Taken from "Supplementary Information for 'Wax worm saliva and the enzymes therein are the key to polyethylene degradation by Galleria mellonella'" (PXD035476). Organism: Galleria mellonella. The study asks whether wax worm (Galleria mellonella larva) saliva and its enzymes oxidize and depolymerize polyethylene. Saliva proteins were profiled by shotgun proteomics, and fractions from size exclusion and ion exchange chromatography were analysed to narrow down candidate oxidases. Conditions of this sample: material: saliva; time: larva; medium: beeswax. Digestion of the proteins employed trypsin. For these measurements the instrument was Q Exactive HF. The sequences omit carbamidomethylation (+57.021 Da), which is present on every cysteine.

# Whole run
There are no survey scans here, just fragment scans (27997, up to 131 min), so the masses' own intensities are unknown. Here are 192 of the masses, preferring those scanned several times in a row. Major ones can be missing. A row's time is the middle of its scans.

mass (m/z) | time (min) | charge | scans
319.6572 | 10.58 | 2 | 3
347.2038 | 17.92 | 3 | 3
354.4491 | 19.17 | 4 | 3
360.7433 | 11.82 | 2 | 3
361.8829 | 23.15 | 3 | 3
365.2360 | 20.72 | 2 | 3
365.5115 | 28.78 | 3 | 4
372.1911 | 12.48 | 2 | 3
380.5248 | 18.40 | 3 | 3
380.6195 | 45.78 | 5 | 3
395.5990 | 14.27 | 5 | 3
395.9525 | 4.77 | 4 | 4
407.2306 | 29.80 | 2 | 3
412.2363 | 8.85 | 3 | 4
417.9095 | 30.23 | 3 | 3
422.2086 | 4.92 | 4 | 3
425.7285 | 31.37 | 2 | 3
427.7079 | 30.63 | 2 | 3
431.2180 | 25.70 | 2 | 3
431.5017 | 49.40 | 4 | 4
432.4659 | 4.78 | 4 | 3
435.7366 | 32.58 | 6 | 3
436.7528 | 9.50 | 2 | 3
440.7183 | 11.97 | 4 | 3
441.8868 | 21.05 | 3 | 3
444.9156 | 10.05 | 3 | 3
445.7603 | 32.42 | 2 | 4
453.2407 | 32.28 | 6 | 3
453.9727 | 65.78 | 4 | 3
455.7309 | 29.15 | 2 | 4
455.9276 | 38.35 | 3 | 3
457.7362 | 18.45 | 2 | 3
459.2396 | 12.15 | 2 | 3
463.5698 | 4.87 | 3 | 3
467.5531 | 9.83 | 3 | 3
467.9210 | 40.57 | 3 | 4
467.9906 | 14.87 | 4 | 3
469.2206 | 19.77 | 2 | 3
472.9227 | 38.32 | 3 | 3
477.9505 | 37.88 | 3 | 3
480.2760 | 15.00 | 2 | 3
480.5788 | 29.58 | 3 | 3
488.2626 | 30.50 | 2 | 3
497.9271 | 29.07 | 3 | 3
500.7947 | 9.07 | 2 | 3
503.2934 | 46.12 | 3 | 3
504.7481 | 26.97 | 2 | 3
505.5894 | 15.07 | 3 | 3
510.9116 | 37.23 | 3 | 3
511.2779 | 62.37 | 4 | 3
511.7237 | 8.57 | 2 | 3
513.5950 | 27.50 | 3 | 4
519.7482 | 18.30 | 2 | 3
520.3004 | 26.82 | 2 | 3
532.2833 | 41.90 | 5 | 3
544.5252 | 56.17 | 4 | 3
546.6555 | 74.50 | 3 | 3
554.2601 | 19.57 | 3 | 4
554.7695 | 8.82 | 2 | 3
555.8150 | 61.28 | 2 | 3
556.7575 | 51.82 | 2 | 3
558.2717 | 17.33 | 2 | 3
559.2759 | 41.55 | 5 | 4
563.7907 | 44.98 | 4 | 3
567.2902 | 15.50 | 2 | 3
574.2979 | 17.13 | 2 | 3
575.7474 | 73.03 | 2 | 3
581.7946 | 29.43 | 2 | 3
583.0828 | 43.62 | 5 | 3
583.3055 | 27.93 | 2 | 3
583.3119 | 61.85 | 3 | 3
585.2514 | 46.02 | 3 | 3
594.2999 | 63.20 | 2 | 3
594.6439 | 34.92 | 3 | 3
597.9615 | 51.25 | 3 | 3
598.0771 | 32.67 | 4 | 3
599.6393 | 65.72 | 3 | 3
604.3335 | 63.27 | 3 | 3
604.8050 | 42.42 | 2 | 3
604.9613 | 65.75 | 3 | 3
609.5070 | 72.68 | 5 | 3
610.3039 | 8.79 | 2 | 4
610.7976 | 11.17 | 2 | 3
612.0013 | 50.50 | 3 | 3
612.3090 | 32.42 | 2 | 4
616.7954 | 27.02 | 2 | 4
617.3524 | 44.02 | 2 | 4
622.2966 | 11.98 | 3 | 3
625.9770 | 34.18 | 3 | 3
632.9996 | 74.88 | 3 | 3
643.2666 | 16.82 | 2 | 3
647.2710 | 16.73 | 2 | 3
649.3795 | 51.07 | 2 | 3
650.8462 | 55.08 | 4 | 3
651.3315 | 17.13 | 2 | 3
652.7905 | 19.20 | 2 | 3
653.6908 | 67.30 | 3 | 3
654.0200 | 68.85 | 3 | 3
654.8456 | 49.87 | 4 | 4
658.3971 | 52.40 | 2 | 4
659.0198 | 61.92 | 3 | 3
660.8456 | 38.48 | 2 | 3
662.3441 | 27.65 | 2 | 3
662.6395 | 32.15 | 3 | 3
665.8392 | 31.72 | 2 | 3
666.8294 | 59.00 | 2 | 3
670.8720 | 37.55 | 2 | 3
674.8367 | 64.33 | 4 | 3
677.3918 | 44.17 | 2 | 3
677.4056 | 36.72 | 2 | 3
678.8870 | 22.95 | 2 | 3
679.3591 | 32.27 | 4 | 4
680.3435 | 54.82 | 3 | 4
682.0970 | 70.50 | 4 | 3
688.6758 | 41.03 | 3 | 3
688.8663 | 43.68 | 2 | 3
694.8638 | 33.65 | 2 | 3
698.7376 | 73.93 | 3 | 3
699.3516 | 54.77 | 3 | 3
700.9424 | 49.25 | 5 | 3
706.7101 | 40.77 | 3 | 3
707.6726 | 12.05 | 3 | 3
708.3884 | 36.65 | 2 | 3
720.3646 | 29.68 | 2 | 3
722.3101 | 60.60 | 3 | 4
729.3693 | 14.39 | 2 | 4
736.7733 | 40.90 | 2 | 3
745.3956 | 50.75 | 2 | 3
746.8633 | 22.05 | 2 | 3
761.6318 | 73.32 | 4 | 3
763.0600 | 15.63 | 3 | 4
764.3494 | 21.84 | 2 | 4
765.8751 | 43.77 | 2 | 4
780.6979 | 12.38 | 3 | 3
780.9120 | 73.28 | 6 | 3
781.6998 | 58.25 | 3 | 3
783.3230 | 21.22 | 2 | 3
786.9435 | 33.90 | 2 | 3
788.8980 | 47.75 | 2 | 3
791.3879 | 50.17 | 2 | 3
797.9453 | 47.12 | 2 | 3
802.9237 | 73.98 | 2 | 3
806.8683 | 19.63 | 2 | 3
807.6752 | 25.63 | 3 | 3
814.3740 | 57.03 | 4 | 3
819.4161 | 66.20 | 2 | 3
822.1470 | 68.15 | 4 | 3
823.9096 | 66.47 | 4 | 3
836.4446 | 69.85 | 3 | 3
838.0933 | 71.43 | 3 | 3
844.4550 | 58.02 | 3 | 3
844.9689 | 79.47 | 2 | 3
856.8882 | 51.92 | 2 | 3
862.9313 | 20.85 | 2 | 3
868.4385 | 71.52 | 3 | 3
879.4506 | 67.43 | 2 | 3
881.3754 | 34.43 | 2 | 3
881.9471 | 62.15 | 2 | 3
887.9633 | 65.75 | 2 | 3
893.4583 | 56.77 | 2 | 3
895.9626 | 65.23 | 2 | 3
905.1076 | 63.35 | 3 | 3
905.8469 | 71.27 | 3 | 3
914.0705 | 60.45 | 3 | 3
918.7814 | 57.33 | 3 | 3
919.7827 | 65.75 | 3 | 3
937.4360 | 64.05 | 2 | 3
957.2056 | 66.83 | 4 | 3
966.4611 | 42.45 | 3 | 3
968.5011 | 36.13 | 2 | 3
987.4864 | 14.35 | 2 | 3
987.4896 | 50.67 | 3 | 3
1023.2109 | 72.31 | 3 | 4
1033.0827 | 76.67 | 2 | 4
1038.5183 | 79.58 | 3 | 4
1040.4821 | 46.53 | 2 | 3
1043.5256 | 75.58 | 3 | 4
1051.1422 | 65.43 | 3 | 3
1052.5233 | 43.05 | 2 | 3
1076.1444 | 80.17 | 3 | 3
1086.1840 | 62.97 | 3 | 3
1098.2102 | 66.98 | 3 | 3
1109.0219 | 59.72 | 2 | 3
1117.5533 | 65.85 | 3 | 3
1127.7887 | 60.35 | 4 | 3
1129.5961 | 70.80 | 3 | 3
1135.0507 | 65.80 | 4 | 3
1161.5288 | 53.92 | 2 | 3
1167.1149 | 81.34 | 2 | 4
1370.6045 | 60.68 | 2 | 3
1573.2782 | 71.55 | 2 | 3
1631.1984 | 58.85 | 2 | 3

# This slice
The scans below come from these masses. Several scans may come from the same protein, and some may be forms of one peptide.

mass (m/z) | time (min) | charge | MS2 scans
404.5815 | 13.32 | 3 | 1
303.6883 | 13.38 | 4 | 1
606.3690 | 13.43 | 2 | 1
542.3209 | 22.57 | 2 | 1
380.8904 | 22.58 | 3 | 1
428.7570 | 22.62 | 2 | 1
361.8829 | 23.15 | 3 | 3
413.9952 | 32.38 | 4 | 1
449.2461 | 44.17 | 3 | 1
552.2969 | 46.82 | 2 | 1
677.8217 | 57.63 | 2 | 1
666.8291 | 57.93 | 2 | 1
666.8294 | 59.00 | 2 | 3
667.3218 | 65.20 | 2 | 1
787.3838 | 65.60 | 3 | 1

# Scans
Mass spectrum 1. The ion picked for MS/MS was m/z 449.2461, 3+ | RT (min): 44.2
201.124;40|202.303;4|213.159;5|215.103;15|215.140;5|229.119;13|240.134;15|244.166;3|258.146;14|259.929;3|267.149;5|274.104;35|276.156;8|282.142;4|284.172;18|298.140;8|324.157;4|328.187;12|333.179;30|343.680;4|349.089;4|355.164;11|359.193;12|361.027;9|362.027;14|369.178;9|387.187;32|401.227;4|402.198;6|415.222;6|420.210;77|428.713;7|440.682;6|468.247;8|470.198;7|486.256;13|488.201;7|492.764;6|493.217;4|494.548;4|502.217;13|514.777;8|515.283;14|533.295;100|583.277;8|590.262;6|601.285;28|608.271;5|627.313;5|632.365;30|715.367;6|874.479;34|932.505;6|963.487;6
Fragment annotation:
- y2, 276.156
- y3, 333.179
- y4, 420.210
- y5, 533.295
- y5(2+), 267.149
- y6, 632.365
- b2, 215.103
- b3, 328.187
- b4, 415.222
- b5, 486.256
- b6, 601.285
- y2-H2O, 258.146
- y4-H2O, 402.198
- y5-H2O, 515.283
- b5-H2O, 468.247
- b6-H2O, 583.277
- int(IS), 201.124
- int(LV), 213.159
- int(DI), 229.119
- int(SAD), 274.104
- int(DISA), 387.187
Putative IDs:
1) VDISADLVLSGEK, probability 99%
From: Apolipophorin isoform X1 (LOC113521068, A0A6J1X726)

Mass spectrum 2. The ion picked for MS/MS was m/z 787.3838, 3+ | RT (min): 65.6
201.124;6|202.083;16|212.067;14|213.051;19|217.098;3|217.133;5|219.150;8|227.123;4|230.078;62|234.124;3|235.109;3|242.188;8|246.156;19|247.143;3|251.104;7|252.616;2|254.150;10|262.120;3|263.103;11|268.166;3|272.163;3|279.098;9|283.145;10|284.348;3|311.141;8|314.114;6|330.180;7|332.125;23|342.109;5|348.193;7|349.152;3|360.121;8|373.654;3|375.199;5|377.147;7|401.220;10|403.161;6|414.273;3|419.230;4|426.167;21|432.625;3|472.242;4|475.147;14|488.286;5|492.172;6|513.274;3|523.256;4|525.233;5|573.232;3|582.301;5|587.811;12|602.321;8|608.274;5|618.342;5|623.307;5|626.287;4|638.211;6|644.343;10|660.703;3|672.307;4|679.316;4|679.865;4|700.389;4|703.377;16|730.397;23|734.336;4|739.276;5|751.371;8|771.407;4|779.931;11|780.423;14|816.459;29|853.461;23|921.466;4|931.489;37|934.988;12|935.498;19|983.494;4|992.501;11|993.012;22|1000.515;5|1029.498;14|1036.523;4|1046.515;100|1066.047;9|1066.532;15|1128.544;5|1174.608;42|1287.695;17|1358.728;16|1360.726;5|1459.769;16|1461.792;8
Fragment annotation:
- y2, 246.156
- y3, 375.199
- y4, 488.286
- y5, 602.321
- y6, 703.377
- y7, 816.459
- y8, 931.489
- y9, 1046.515
- y10, 1174.608
- y10(2+), 587.811
- y11, 1287.695
- y11(2+), 644.343
- y12, 1358.728
- y12(2+), 679.865
- y13, 1459.769
- y13(2+), 730.397
- y14(2+), 779.931
- y15(2+), 853.461
- y16(2+), 934.988
- y17(2+), 992.501
- y18(2+), 1066.047
- b2, 230.078
- b3, 377.147
- b4, 492.172
- y9-NH3, 1029.498
- y14-NH3(2+), 771.407
- y17-H2O(2+), 983.494
- b2-H2O, 212.067
- b2-NH3, 213.051
- b3-NH3, 360.121
- b4-NH3, 475.147
- b5-NH3, 638.211
- a2, 202.083
- a3, 349.152
- int(VT), 201.124
- int(FV-CO), 219.150
- int(NF-CO), 234.124
- int(FD-CO), 235.109
- int(LK), 242.188
- int(FV), 247.143
- int(DY-CO), 251.104
- int(VTA-H2O), 254.150
- int(NF), 262.120
- int(FD), 263.103
- int(VTA), 272.163
- int(DY), 279.098
- int(YF-CO), 283.145
- int(YF), 311.141
- int(FVT-H2O), 330.180
- int(FVT), 348.193
- int(TALK), 414.273
- int(FVTA), 419.230
- int(FDY), 426.167
- int(LKN[+0.9840]D), 472.242
- int(DYFV), 525.233
- int(FDYF), 573.232
- y16(2+) isotope, 935.498
Putative IDs:
1) DNFDYFVTALKN[+0.9840]DLTNLEAR, probability 99%
From: Apolipophorin isoform X1 (LOC113521068, A0A6J1X726)

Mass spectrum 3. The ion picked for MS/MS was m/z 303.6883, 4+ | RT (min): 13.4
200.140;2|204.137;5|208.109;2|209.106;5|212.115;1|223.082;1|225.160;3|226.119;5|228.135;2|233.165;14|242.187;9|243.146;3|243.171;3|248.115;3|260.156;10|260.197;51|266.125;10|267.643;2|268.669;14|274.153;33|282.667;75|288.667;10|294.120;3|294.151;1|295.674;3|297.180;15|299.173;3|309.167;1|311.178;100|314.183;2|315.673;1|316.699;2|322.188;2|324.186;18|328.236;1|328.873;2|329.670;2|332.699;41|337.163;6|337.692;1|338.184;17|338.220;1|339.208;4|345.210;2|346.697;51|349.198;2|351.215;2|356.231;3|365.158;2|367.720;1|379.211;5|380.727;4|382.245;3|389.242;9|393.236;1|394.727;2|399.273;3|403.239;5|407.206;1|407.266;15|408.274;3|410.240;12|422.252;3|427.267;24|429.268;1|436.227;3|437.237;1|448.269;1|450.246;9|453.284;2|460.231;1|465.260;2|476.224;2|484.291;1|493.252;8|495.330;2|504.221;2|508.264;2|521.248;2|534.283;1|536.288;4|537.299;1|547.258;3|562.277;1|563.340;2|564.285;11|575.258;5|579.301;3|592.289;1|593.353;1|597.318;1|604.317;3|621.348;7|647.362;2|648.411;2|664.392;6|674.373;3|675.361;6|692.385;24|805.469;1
Fragment annotation:
- y2, 260.197
- y3, 407.266
- y3(2+), 204.137
- y6, 648.411
- y7(2+), 393.236
- b2, 243.146
- b3, 356.231
- b4, 427.267
- b5(2+), 282.667
- b6, 621.348
- b6(2+), 311.178
- b7, 692.385
- b7(2+), 346.697
- b8, 805.469
- b8(2+), 403.239
- y2-H2O, 242.187
- y2-NH3, 243.171
- b2-NH3, 226.119
- b3-H2O, 338.220
- b3-NH3, 339.208
- b4-NH3, 410.240
- b5-NH3(2+), 274.153
- b6-NH3, 604.317
- b7-H2O, 674.373
- b7-NH3, 675.361
- b7-H2O(2+), 337.692
- b7-NH3(2+), 338.184
- b8-NH3(2+), 394.727
- a3, 328.236
- a4, 399.273
- a6, 593.353
- a7, 664.392
- int(NI-CO), 200.140
- int(AH), 209.106
- int(NI), 228.135
- int(AHG), 266.125
- int(NIA), 299.173
- int(IAH), 322.188
- int(AHGA), 337.163
- int(IAHG), 379.211
Putative IDs:
1) KNIAHGALFLK, probability 99%
From: Apolipophorin isoform X1 (LOC113521068, A0A6J1X726)

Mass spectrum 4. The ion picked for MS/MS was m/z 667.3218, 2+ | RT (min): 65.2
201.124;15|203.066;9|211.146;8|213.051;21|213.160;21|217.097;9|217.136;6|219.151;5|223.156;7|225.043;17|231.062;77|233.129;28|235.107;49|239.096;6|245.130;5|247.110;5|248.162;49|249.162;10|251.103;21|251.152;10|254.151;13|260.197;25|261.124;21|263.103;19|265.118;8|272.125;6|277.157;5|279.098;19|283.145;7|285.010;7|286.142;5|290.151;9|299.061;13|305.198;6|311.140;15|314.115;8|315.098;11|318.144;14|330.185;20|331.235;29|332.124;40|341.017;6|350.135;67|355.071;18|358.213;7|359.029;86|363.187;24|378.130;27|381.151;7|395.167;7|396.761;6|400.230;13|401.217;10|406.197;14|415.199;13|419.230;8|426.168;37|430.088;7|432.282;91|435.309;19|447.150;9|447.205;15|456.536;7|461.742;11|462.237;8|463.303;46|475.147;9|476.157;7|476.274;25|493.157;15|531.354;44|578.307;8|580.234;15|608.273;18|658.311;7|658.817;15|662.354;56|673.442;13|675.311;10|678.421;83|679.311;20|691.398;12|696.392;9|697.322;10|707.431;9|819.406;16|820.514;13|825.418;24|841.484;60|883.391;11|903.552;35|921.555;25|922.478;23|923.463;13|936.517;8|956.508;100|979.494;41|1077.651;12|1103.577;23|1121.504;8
Fragment annotation:
- y2, 260.197
- y3, 331.235
- y4, 432.282
- y5, 531.354
- y6, 678.421
- y7, 841.484
- y8, 956.508
- y9, 1103.577
- b2, 231.062
- b3, 378.130
- b4, 493.157
- b2-H2O, 213.051
- b4-H2O, 475.147
- a2, 203.066
- a3, 350.135
- p-H2O(2+), 658.311
- int(FVTA), 419.230
- int(FDY), 426.168
Putative IDs:
1) DN[+0.9840]FDYFVTALK, probability 95%
From: Apolipophorin isoform X1 (LOC113521068, A0A6J1X726)

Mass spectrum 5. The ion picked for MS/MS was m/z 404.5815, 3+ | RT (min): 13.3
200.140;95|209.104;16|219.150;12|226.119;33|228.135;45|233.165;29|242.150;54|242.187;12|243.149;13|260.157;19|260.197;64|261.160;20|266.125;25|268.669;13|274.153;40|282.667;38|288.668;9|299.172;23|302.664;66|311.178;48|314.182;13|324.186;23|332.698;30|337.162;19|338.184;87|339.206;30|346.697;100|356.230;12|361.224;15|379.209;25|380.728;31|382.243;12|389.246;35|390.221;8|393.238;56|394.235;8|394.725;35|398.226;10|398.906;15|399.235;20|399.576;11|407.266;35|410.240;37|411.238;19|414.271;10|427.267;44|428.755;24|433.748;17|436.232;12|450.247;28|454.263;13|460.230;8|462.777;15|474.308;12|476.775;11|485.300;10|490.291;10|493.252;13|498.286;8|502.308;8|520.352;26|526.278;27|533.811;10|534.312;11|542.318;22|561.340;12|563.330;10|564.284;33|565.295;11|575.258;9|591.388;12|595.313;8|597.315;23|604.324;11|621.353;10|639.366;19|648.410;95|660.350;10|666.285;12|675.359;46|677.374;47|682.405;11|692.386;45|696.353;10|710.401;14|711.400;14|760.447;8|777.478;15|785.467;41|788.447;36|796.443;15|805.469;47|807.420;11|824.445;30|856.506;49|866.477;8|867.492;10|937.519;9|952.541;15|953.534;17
Same neutral mass as scan 3, at another charge and at about the same time. Shared peaks include that scan's b6(2+), b7, b7(2+), b8, y2, y3, y6 and y7(2+).
Fragment annotation:
- y2, 260.197
- y3, 407.266
- y4, 520.352
- y5, 591.388
- y6, 648.410
- y7, 785.467
- y7(2+), 393.238
- y8, 856.506
- y8(2+), 428.755
- y9(2+), 485.300
- y10(2+), 542.318
- b2, 243.149
- b3, 356.230
- b4, 427.267
- b5(2+), 282.667
- b6, 621.353
- b6(2+), 311.178
- b7, 692.386
- b7(2+), 346.697
- b8, 805.469
- b9, 952.541
- b9(2+), 476.775
- y2-H2O, 242.187
- y10-NH3(2+), 533.811
- b2-NH3, 226.119
- b3-NH3, 339.206
- b4-NH3, 410.240
- b5-NH3(2+), 274.153
- b6-NH3, 604.324
- b6-NH3(2+), 302.664
- b7-NH3, 675.359
- b7-NH3(2+), 338.184
- b8-NH3, 788.447
- b8-H2O(2+), 394.235
- b8-NH3(2+), 394.725
- a8, 777.478
- p-NH3(3+), 398.906
- int(NI-CO), 200.140
- int(AH), 209.104
- int(NI), 228.135
- int(LF-CO), 233.165
- int(GAL), 242.150
- int(LF), 261.160
- int(AHG), 266.125
- int(NIA), 299.172
- int(AHGA), 337.162
- int(IAHG), 379.209
- int(NIAH), 436.232
- y10-NH3(2+) isotope, 534.312
Putative IDs:
1) KNIAHGALFLK, probability 99%
From: Apolipophorin isoform X1 (LOC113521068, A0A6J1X726)

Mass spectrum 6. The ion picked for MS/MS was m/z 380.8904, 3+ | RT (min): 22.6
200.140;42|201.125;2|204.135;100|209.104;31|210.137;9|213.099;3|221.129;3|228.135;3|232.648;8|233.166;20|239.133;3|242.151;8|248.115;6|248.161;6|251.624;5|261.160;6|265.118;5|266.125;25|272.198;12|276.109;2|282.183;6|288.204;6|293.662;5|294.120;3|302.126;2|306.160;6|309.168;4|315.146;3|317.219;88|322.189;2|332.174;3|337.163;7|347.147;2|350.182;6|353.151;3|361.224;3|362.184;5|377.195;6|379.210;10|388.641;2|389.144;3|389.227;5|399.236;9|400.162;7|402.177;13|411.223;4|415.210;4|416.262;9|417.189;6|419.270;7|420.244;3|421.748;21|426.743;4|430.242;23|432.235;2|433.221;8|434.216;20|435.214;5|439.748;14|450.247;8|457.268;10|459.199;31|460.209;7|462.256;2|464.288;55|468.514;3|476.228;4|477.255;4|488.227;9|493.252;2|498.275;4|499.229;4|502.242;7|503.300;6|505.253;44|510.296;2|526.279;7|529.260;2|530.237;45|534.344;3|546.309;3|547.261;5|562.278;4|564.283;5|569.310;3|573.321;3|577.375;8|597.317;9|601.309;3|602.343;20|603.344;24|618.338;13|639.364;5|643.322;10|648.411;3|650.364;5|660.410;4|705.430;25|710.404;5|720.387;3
Fragment annotation: nothing assigned
Putative IDs: unassigned

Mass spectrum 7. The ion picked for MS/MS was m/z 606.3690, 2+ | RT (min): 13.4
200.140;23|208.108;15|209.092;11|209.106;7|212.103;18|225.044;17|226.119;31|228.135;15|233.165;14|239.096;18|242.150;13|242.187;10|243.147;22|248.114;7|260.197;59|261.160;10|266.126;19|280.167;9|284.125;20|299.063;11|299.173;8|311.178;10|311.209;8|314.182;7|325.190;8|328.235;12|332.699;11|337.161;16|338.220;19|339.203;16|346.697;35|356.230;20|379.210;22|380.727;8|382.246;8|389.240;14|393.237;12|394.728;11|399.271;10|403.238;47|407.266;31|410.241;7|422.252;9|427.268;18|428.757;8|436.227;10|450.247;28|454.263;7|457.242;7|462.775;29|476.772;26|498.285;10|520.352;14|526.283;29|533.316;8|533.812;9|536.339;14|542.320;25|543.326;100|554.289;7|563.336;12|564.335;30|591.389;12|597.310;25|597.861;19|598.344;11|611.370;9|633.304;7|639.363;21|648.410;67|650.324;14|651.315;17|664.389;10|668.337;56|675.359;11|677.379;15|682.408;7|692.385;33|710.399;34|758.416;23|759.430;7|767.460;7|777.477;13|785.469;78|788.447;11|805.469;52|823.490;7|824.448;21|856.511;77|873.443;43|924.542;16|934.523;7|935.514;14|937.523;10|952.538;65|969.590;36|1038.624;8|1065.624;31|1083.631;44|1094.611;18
The same neutral mass as scan 3, in a different charge state and at about the same time. The peaks in common include scan 3's b7, b7(2+), b8, b8(2+), y2, y3, y6 and y7(2+).
Fragment annotation:
- y2, 260.197
- y3, 407.266
- y4, 520.352
- y5, 591.389
- y6, 648.410
- y7, 785.469
- y7(2+), 393.237
- y8, 856.511
- y8(2+), 428.757
- y9, 969.590
- y10, 1083.631
- y10(2+), 542.320
- b2, 243.147
- b3, 356.230
- b4, 427.268
- b6(2+), 311.178
- b7, 692.385
- b7(2+), 346.697
- b8, 805.469
- b8(2+), 403.238
- b9, 952.538
- b9(2+), 476.772
- b10, 1065.624
- b10(2+), 533.316
- y2-H2O, 242.187
- y10-NH3(2+), 533.812
- b2-NH3, 226.119
- b3-H2O, 338.220
- b3-NH3, 339.203
- b4-NH3, 410.241
- b7-NH3, 675.359
- b8-NH3, 788.447
- b8-NH3(2+), 394.728
- b9-H2O, 934.523
- b9-NH3, 935.514
- a3, 328.235
- a4, 399.271
- a7, 664.389
- a8, 777.477
- a9, 924.542
- p-NH3(2+), 597.861
- int(NI-CO), 200.140
- int(NI), 228.135
- int(LF-CO), 233.165
- int(GAL), 242.150
- int(LF), 261.160
- int(AHG), 266.126
- int(NIA), 299.173
- int(AHGA), 337.161
- int(IAHG), 379.210
Putative IDs:
1) KNIAHGALFLK, probability 99%
From: Apolipophorin isoform X1 (LOC113521068, A0A6J1X726)

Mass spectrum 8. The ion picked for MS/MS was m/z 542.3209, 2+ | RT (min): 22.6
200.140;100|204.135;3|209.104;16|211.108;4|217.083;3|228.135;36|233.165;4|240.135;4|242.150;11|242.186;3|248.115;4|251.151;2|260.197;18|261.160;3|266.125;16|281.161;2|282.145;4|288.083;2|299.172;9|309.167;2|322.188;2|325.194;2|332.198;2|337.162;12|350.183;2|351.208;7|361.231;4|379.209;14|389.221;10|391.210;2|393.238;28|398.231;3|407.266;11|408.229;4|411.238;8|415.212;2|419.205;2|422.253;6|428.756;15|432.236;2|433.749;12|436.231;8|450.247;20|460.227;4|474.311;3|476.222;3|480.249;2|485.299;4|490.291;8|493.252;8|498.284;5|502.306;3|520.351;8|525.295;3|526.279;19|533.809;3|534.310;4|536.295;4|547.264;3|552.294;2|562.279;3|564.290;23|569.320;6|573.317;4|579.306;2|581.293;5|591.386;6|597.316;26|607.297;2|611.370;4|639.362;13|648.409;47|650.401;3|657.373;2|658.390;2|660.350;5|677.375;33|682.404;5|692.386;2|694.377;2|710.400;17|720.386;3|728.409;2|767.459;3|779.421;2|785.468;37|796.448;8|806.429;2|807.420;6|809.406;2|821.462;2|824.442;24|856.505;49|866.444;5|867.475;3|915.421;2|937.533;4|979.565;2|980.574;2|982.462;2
Relative to scan 5, this peptide measures about 128.10 Da lighter. Shared peaks include scan 5's y4, y5, y6, y7, y7(2+), y8, y8(2+) and y9(2+). Moved by the same mass: that scan's b3 to 228.135 (b2 here), b4 to 299.172 (b3 here), b6 to 493.252 (b5 here), b7 to 564.290 (b6 here), b8 to 677.375 (b7 here).
Fragment annotation:
- y2, 260.197
- y3, 407.266
- y4, 520.351
- y5, 591.386
- y6, 648.409
- y7, 785.468
- y7(2+), 393.238
- y8, 856.505
- y8(2+), 428.756
- y9(2+), 485.299
- b2, 228.135
- b3, 299.172
- b4, 436.231
- b5, 493.252
- b6, 564.290
- b7, 677.375
- b8, 824.442
- b9, 937.533
- y2-H2O, 242.186
- b2-NH3, 211.108
- b3-H2O, 281.161
- b3-NH3, 282.145
- b4-NH3, 419.205
- b5-NH3, 476.222
- b6-NH3, 547.264
- b7-NH3, 660.350
- b8-H2O, 806.429
- b8-NH3, 807.420
- a2, 200.140
- a6, 536.295
- a8, 796.448
- p-NH3(2+), 533.809
- int(AH), 209.104
- int(LF-CO), 233.165
- int(GAL), 242.150
- int(LF), 261.160
- int(AHG), 266.125
- int(IAH), 322.188
- int(ALF), 332.198
- int(AHGA), 337.162
- int(IAHG), 379.209
- int(GALF), 389.221
- p-NH3(2+) isotope, 534.310
Putative IDs:
1) NIAHGALFLK, probability 99%
From: Apolipophorin isoform X1 (LOC113521068, A0A6J1X726)
Looks chimeric with: TDGDITEFGK, 2+, precursor 541.76. Ions: y2 204.135, b2 217.083, y4 480.249, y5 581.293, y6 694.377, y7 809.406

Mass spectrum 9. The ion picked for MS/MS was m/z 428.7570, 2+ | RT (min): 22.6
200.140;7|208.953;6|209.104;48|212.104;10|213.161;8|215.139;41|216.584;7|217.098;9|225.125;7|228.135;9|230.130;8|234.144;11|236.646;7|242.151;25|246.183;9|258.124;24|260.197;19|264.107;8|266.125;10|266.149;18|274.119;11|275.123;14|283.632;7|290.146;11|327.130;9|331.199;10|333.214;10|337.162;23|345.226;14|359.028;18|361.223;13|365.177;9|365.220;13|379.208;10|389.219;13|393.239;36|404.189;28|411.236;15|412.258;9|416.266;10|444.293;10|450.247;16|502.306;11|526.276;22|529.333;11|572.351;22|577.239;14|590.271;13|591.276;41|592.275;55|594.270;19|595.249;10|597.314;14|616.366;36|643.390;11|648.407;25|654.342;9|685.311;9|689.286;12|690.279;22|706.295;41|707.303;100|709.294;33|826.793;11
Against scan 8, the neutral mass is about 227.13 Da lighter. Recurring here: scan 8's y2, y6 and y7(2+). Moved by the same mass: scan 8's b4 to 209.104 (b2 here), b5 to 266.125 (b3 here), b6 to 337.162 (b4 here), b7 to 450.247 (b5 here), b8 to 597.314 (b6 here).
Fragment annotation:
- y2, 260.197
- y6, 648.407
- y7(2+), 393.239
- b2, 209.104
- b3, 266.125
- b4, 337.162
- b5, 450.247
- b6, 597.314
Putative IDs:
1) AHGALFLK, probability 98%
From: Apolipophorin isoform X1 (LOC113521068, A0A6J1X726)

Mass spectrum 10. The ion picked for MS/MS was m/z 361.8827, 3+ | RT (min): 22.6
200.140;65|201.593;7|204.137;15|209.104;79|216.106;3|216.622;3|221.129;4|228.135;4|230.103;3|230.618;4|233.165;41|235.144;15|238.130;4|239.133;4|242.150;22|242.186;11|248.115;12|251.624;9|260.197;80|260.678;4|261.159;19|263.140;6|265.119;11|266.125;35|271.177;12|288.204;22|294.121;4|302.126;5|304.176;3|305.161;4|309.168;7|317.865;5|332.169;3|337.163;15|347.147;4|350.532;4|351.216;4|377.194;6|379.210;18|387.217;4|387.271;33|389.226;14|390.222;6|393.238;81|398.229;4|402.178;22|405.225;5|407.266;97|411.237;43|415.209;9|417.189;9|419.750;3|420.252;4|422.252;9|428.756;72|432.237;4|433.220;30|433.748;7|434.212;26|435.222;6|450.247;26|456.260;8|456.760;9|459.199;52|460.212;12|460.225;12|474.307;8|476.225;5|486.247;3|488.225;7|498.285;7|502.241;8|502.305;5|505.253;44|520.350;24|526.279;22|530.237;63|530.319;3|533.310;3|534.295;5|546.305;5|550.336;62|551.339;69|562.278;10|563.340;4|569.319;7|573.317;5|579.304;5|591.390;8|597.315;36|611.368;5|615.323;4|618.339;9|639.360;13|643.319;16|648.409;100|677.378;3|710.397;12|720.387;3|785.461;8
The same neutral mass as scan 8, in a different charge state and at about the same time. Recurring here: that scan's y2, y3, y4, y5, y6, y7, y7(2+) and y8(2+).
Fragment annotation:
- y2, 260.197
- y3, 407.266
- y3(2+), 204.137
- y4, 520.350
- y4(2+), 260.678
- y5, 591.390
- y6, 648.409
- y7, 785.461
- y7(2+), 393.238
- y8(2+), 428.756
- b2, 228.135
- b7, 677.378
- y2-H2O, 242.186
- b5-NH3, 476.225
- a2, 200.140
- a3, 271.177
- int(GAL), 242.150
- int(AHG), 266.125
- int(AHGA), 337.163
- int(IAHG), 379.210
Putative IDs:
1) NIAHGALFLK, probability 99%
From: Apolipophorin isoform X1 (LOC113521068, A0A6J1X726)

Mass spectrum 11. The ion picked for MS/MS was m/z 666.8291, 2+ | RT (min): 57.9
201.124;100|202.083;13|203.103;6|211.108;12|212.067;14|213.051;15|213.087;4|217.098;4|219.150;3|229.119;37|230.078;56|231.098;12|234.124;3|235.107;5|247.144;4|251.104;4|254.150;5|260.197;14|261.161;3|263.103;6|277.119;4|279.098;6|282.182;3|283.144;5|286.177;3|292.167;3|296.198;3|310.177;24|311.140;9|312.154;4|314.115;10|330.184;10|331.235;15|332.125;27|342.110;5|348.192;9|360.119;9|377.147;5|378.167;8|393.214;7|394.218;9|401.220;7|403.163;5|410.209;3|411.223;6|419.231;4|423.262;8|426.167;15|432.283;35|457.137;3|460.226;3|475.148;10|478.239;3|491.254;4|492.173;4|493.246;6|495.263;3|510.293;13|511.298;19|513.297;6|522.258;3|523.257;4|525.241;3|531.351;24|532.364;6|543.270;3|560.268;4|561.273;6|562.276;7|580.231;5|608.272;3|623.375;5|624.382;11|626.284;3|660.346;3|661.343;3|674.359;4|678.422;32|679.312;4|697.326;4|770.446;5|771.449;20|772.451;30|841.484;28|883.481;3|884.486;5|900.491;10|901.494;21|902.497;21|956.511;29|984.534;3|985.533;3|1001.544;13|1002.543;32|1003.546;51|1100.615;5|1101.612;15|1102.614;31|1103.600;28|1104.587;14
Compared with scan 4, this peptide measures about 0.99 Da lighter. Shared peaks include scan 4's y2, y3, y4, y5, y6, y7 and y8. Shifted by that mass: that scan's b2 to 230.078, b3 to 377.147, b4 to 492.173.
Fragment annotation:
- y2, 260.197
- y3, 331.235
- y4, 432.283
- y5, 531.351
- y6, 678.422
- y7, 841.484
- y8, 956.511
- b2, 230.078
- b3, 377.147
- b4, 492.173
- b2-H2O, 212.067
- b2-NH3, 213.051
- b3-NH3, 360.119
- b4-NH3, 475.148
- a2, 202.083
- int(TAL), 286.177
- int(FVT-H2O), 330.184
- int(FVT), 348.192
- int(YFV), 410.209
- int(FVTA), 419.231
- int(FDY), 426.167
Putative IDs:
1) DNFDYFVTALK, probability 99%
From: Apolipophorin isoform X1 (LOC113521068, A0A6J1X726)

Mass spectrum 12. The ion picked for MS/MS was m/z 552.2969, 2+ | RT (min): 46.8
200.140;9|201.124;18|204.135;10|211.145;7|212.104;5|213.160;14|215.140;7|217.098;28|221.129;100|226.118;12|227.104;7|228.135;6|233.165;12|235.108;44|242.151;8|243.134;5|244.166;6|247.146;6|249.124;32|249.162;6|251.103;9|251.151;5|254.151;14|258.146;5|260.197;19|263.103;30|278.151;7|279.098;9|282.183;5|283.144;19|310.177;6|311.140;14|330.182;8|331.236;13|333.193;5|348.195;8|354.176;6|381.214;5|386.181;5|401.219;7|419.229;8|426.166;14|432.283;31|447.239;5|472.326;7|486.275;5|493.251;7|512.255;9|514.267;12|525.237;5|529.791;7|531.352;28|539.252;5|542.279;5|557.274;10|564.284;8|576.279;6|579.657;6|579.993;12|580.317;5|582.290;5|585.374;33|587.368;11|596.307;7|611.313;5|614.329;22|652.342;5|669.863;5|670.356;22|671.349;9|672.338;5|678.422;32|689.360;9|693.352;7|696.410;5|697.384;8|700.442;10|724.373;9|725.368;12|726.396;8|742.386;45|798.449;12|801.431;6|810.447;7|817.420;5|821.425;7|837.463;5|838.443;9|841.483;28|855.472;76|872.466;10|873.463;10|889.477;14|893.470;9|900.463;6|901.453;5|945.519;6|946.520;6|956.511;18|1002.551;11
Compared with scan 11, this peptide measures about 229.06 Da lighter. Shared peaks include that scan's y2, y3, y4, y5, y6, y7 and y8. Shifted by that mass: that scan's b4 to 263.103 (b2 here).
Fragment annotation:
- y2, 260.197
- y3, 331.236
- y4, 432.283
- y5, 531.352
- y6, 678.422
- y7, 841.483
- y8, 956.511
- b2, 263.103
- b3, 426.166
- a2, 235.108
- int(FVT-H2O), 330.182
- int(FVT), 348.195
- int(FVTA), 419.229
- int(DYFV), 525.237
Putative IDs:
1) FDYFVTALK, probability 99%
From: Apolipophorin isoform X1 (LOC113521068, A0A6J1X726)

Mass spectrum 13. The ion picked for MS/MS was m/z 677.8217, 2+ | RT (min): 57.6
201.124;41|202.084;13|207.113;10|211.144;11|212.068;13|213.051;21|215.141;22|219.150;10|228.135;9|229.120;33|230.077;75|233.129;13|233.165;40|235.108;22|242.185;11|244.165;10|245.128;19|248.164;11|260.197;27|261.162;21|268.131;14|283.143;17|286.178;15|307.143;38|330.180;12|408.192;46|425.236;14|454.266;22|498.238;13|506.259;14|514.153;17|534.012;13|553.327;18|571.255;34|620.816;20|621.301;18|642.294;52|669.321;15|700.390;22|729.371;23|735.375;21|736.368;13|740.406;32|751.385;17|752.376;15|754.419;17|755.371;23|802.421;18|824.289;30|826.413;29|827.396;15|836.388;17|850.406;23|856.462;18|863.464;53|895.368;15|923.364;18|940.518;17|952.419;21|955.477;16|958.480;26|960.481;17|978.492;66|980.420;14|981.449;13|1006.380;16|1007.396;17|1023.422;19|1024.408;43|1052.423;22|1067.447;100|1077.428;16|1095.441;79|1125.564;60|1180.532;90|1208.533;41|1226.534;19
Against scan 11, the neutral mass is about 21.99 Da heavier. Recurring here: scan 11's b2 and y2. Shifted by that mass: that scan's b4 to 514.153, y8 to 978.492.
Fragment annotation:
- y2, 260.197
- y8, 978.492
- y9, 1125.564
- b2, 230.077
- b4, 514.153
- b6, 824.289
- b7, 923.364
- b8, 1024.408
- b9, 1095.441
- b10, 1208.533
- y2-H2O, 242.185
- y8-H2O, 960.481
- b2-H2O, 212.068
- b2-NH3, 213.051
- b9-H2O, 1077.428
- a2, 202.084
- a7, 895.368
- a9, 1067.447
- a10, 1180.532
- int(TAL), 286.178
Putative IDs:
1) DNFDYFVTALK with a sodium ion in place of a proton (+21.982 Da); the site is not settled, probability 90%
From: Apolipophorin isoform X1 (LOC113521068, A0A6J1X726)

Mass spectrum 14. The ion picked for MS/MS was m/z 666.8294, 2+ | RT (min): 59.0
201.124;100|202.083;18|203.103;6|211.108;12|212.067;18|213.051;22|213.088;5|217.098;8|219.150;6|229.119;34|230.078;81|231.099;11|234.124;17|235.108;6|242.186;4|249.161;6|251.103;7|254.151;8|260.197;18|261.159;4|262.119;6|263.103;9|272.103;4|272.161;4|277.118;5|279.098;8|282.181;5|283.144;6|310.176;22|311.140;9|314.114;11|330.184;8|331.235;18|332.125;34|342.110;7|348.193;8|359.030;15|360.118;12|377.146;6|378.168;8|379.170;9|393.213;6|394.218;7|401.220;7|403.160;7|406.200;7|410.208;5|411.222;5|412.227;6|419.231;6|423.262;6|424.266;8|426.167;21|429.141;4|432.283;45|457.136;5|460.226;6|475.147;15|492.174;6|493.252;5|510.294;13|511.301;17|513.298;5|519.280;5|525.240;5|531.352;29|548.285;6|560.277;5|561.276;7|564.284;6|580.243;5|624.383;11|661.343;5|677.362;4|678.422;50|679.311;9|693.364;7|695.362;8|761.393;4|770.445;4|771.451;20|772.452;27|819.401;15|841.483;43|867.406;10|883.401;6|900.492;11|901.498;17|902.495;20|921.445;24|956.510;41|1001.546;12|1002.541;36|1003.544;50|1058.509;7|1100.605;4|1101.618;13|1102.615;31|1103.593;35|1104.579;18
The same precursor as scan 11. Recurring here: scan 11's b4, y2, y3, y4, y5, y6, y7 and y8.
Fragment annotation:
- y2, 260.197
- y3, 331.235
- y4, 432.283
- y5, 531.352
- y6, 678.422
- y7, 841.483
- y8, 956.510
- b2, 230.078
- b3, 377.146
- b4, 492.174
- y2-H2O, 242.186
- b2-H2O, 212.067
- b2-NH3, 213.051
- b3-NH3, 360.118
- b4-NH3, 475.147
- a2, 202.083
- int(VTA-H2O), 254.151
- int(VTA), 272.161
- int(FVT-H2O), 330.184
- int(FVT), 348.193
- int(YFV), 410.208
- int(FVTA), 419.231
- int(FDY), 426.167
Putative IDs:
1) DNFDYFVTALK, probability 99%
From: Apolipophorin isoform X1 (LOC113521068, A0A6J1X726)

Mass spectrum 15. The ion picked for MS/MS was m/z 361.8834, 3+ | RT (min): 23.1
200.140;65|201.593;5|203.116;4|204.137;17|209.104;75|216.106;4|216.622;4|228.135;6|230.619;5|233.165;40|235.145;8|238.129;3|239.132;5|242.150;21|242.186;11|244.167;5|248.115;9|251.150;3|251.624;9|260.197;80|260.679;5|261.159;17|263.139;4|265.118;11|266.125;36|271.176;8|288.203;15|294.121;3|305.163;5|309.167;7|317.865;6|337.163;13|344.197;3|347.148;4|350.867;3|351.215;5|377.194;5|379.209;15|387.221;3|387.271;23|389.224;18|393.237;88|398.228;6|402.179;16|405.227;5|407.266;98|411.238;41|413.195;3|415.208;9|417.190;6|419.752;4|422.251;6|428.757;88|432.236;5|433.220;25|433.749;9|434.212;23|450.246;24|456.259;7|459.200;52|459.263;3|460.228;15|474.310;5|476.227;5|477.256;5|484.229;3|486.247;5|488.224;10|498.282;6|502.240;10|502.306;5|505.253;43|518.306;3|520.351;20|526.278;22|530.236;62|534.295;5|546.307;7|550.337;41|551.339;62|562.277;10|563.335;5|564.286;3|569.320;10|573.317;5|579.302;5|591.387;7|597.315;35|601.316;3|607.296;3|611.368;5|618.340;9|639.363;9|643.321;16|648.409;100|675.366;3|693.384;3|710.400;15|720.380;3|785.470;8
Same neutral mass as scan 8, in a different charge state. Shared peaks include that scan's y2, y3, y4, y5, y6, y7, y7(2+) and y8(2+).
Fragment annotation:
- y2, 260.197
- y3, 407.266
- y3(2+), 204.137
- y4, 520.351
- y4(2+), 260.679
- y5, 591.387
- y6, 648.409
- y7, 785.470
- y7(2+), 393.237
- y8(2+), 428.757
- b2, 228.135
- b6, 564.286
- y2-H2O, 242.186
- b5-NH3, 476.227
- a2, 200.140
- a3, 271.176
- int(GAL), 242.150
- int(AHG), 266.125
- int(AHGA), 337.163
- int(IAHG), 379.209
Putative IDs:
1) NIAHGALFLK, probability 99%
From: Apolipophorin isoform X1 (LOC113521068, A0A6J1X726)

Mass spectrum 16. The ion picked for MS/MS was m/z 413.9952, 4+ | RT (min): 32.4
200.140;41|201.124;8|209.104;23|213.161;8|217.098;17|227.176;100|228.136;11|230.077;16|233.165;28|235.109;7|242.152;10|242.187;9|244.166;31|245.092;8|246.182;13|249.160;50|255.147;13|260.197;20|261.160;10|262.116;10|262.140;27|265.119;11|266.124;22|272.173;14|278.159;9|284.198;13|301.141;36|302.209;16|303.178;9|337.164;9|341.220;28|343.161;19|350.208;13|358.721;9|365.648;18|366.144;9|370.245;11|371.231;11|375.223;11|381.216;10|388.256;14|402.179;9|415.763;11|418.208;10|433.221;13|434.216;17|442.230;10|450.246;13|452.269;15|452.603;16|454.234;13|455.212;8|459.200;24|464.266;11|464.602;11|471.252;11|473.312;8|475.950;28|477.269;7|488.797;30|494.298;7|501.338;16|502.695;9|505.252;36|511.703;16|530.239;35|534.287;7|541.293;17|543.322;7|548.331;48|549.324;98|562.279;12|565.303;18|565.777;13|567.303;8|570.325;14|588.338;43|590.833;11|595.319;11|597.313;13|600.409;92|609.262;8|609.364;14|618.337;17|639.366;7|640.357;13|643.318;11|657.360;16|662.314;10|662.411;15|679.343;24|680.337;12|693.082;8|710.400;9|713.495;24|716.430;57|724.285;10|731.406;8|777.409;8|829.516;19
Relative to scan 15, the neutral mass is about 569.32 Da heavier. Recurring here: scan 15's b2. Shifted by that mass, divided by the ion's charge: that scan's y2 to 829.516 (y7 here), y3(2+) to 488.797 (y8(2+) here).
Fragment annotation:
- y2, 246.182
- y4, 473.312
- y5, 588.338
- y6, 716.430
- y6(2+), 358.721
- y7, 829.516
- y8(2+), 488.797
- y11(2+), 609.364
- y12(3+), 452.269
- y13(3+), 475.950
- b2, 228.136
- b11(2+), 590.833
- y5-H2O, 570.325
- y6-NH3(2+), 350.208
- a2, 200.140
- y12(3+) isotope, 452.603
Putative IDs:
1) NIAHGALFLKDNLVK, probability 90%
From: Apolipophorin isoform X1 (LOC113521068, A0A6J1X726)

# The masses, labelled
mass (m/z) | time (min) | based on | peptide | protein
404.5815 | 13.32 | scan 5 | KNIAHGALFLK | Apolipophorin isoform X1 (A0A6J1X726)
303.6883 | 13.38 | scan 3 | KNIAHGALFLK | Apolipophorin isoform X1 (A0A6J1X726)
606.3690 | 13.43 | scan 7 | KNIAHGALFLK | Apolipophorin isoform X1 (A0A6J1X726)
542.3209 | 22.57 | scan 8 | NIAHGALFLK | Apolipophorin isoform X1 (A0A6J1X726)
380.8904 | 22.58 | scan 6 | unlabelled | -
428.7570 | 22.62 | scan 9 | AHGALFLK | Apolipophorin isoform X1 (A0A6J1X726)
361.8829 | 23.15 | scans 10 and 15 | NIAHGALFLK | Apolipophorin isoform X1 (A0A6J1X726)
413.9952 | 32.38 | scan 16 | NIAHGALFLKDNLVK | Apolipophorin isoform X1 (A0A6J1X726)
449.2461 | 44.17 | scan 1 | VDISADLVLSGEK | Apolipophorin isoform X1 (A0A6J1X726)
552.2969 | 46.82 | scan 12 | FDYFVTALK | Apolipophorin isoform X1 (A0A6J1X726)
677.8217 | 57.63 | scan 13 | DNFDYFVTALK + a sodium ion in place of a proton (+21.982 Da) (site open) | Apolipophorin isoform X1 (A0A6J1X726)
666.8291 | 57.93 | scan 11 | DNFDYFVTALK | Apolipophorin isoform X1 (A0A6J1X726)
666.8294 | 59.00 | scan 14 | DNFDYFVTALK | Apolipophorin isoform X1 (A0A6J1X726)
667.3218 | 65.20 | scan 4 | DN[+0.9840]FDYFVTALK | Apolipophorin isoform X1 (A0A6J1X726)
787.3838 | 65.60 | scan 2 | DNFDYFVTALKN[+0.9840]DLTNLEAR | Apolipophorin isoform X1 (A0A6J1X726)

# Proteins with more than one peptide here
- Scans 1, 2, 3, 4, 5, 7, 8, 9, 10, 11, 12, 13, 14, 15 and 16: 8 peptides of Apolipophorin isoform X1 (LOC113521068, A0A6J1X726). These scans cover residues 2339-2367 and 2375-2394 of its 3305 residues.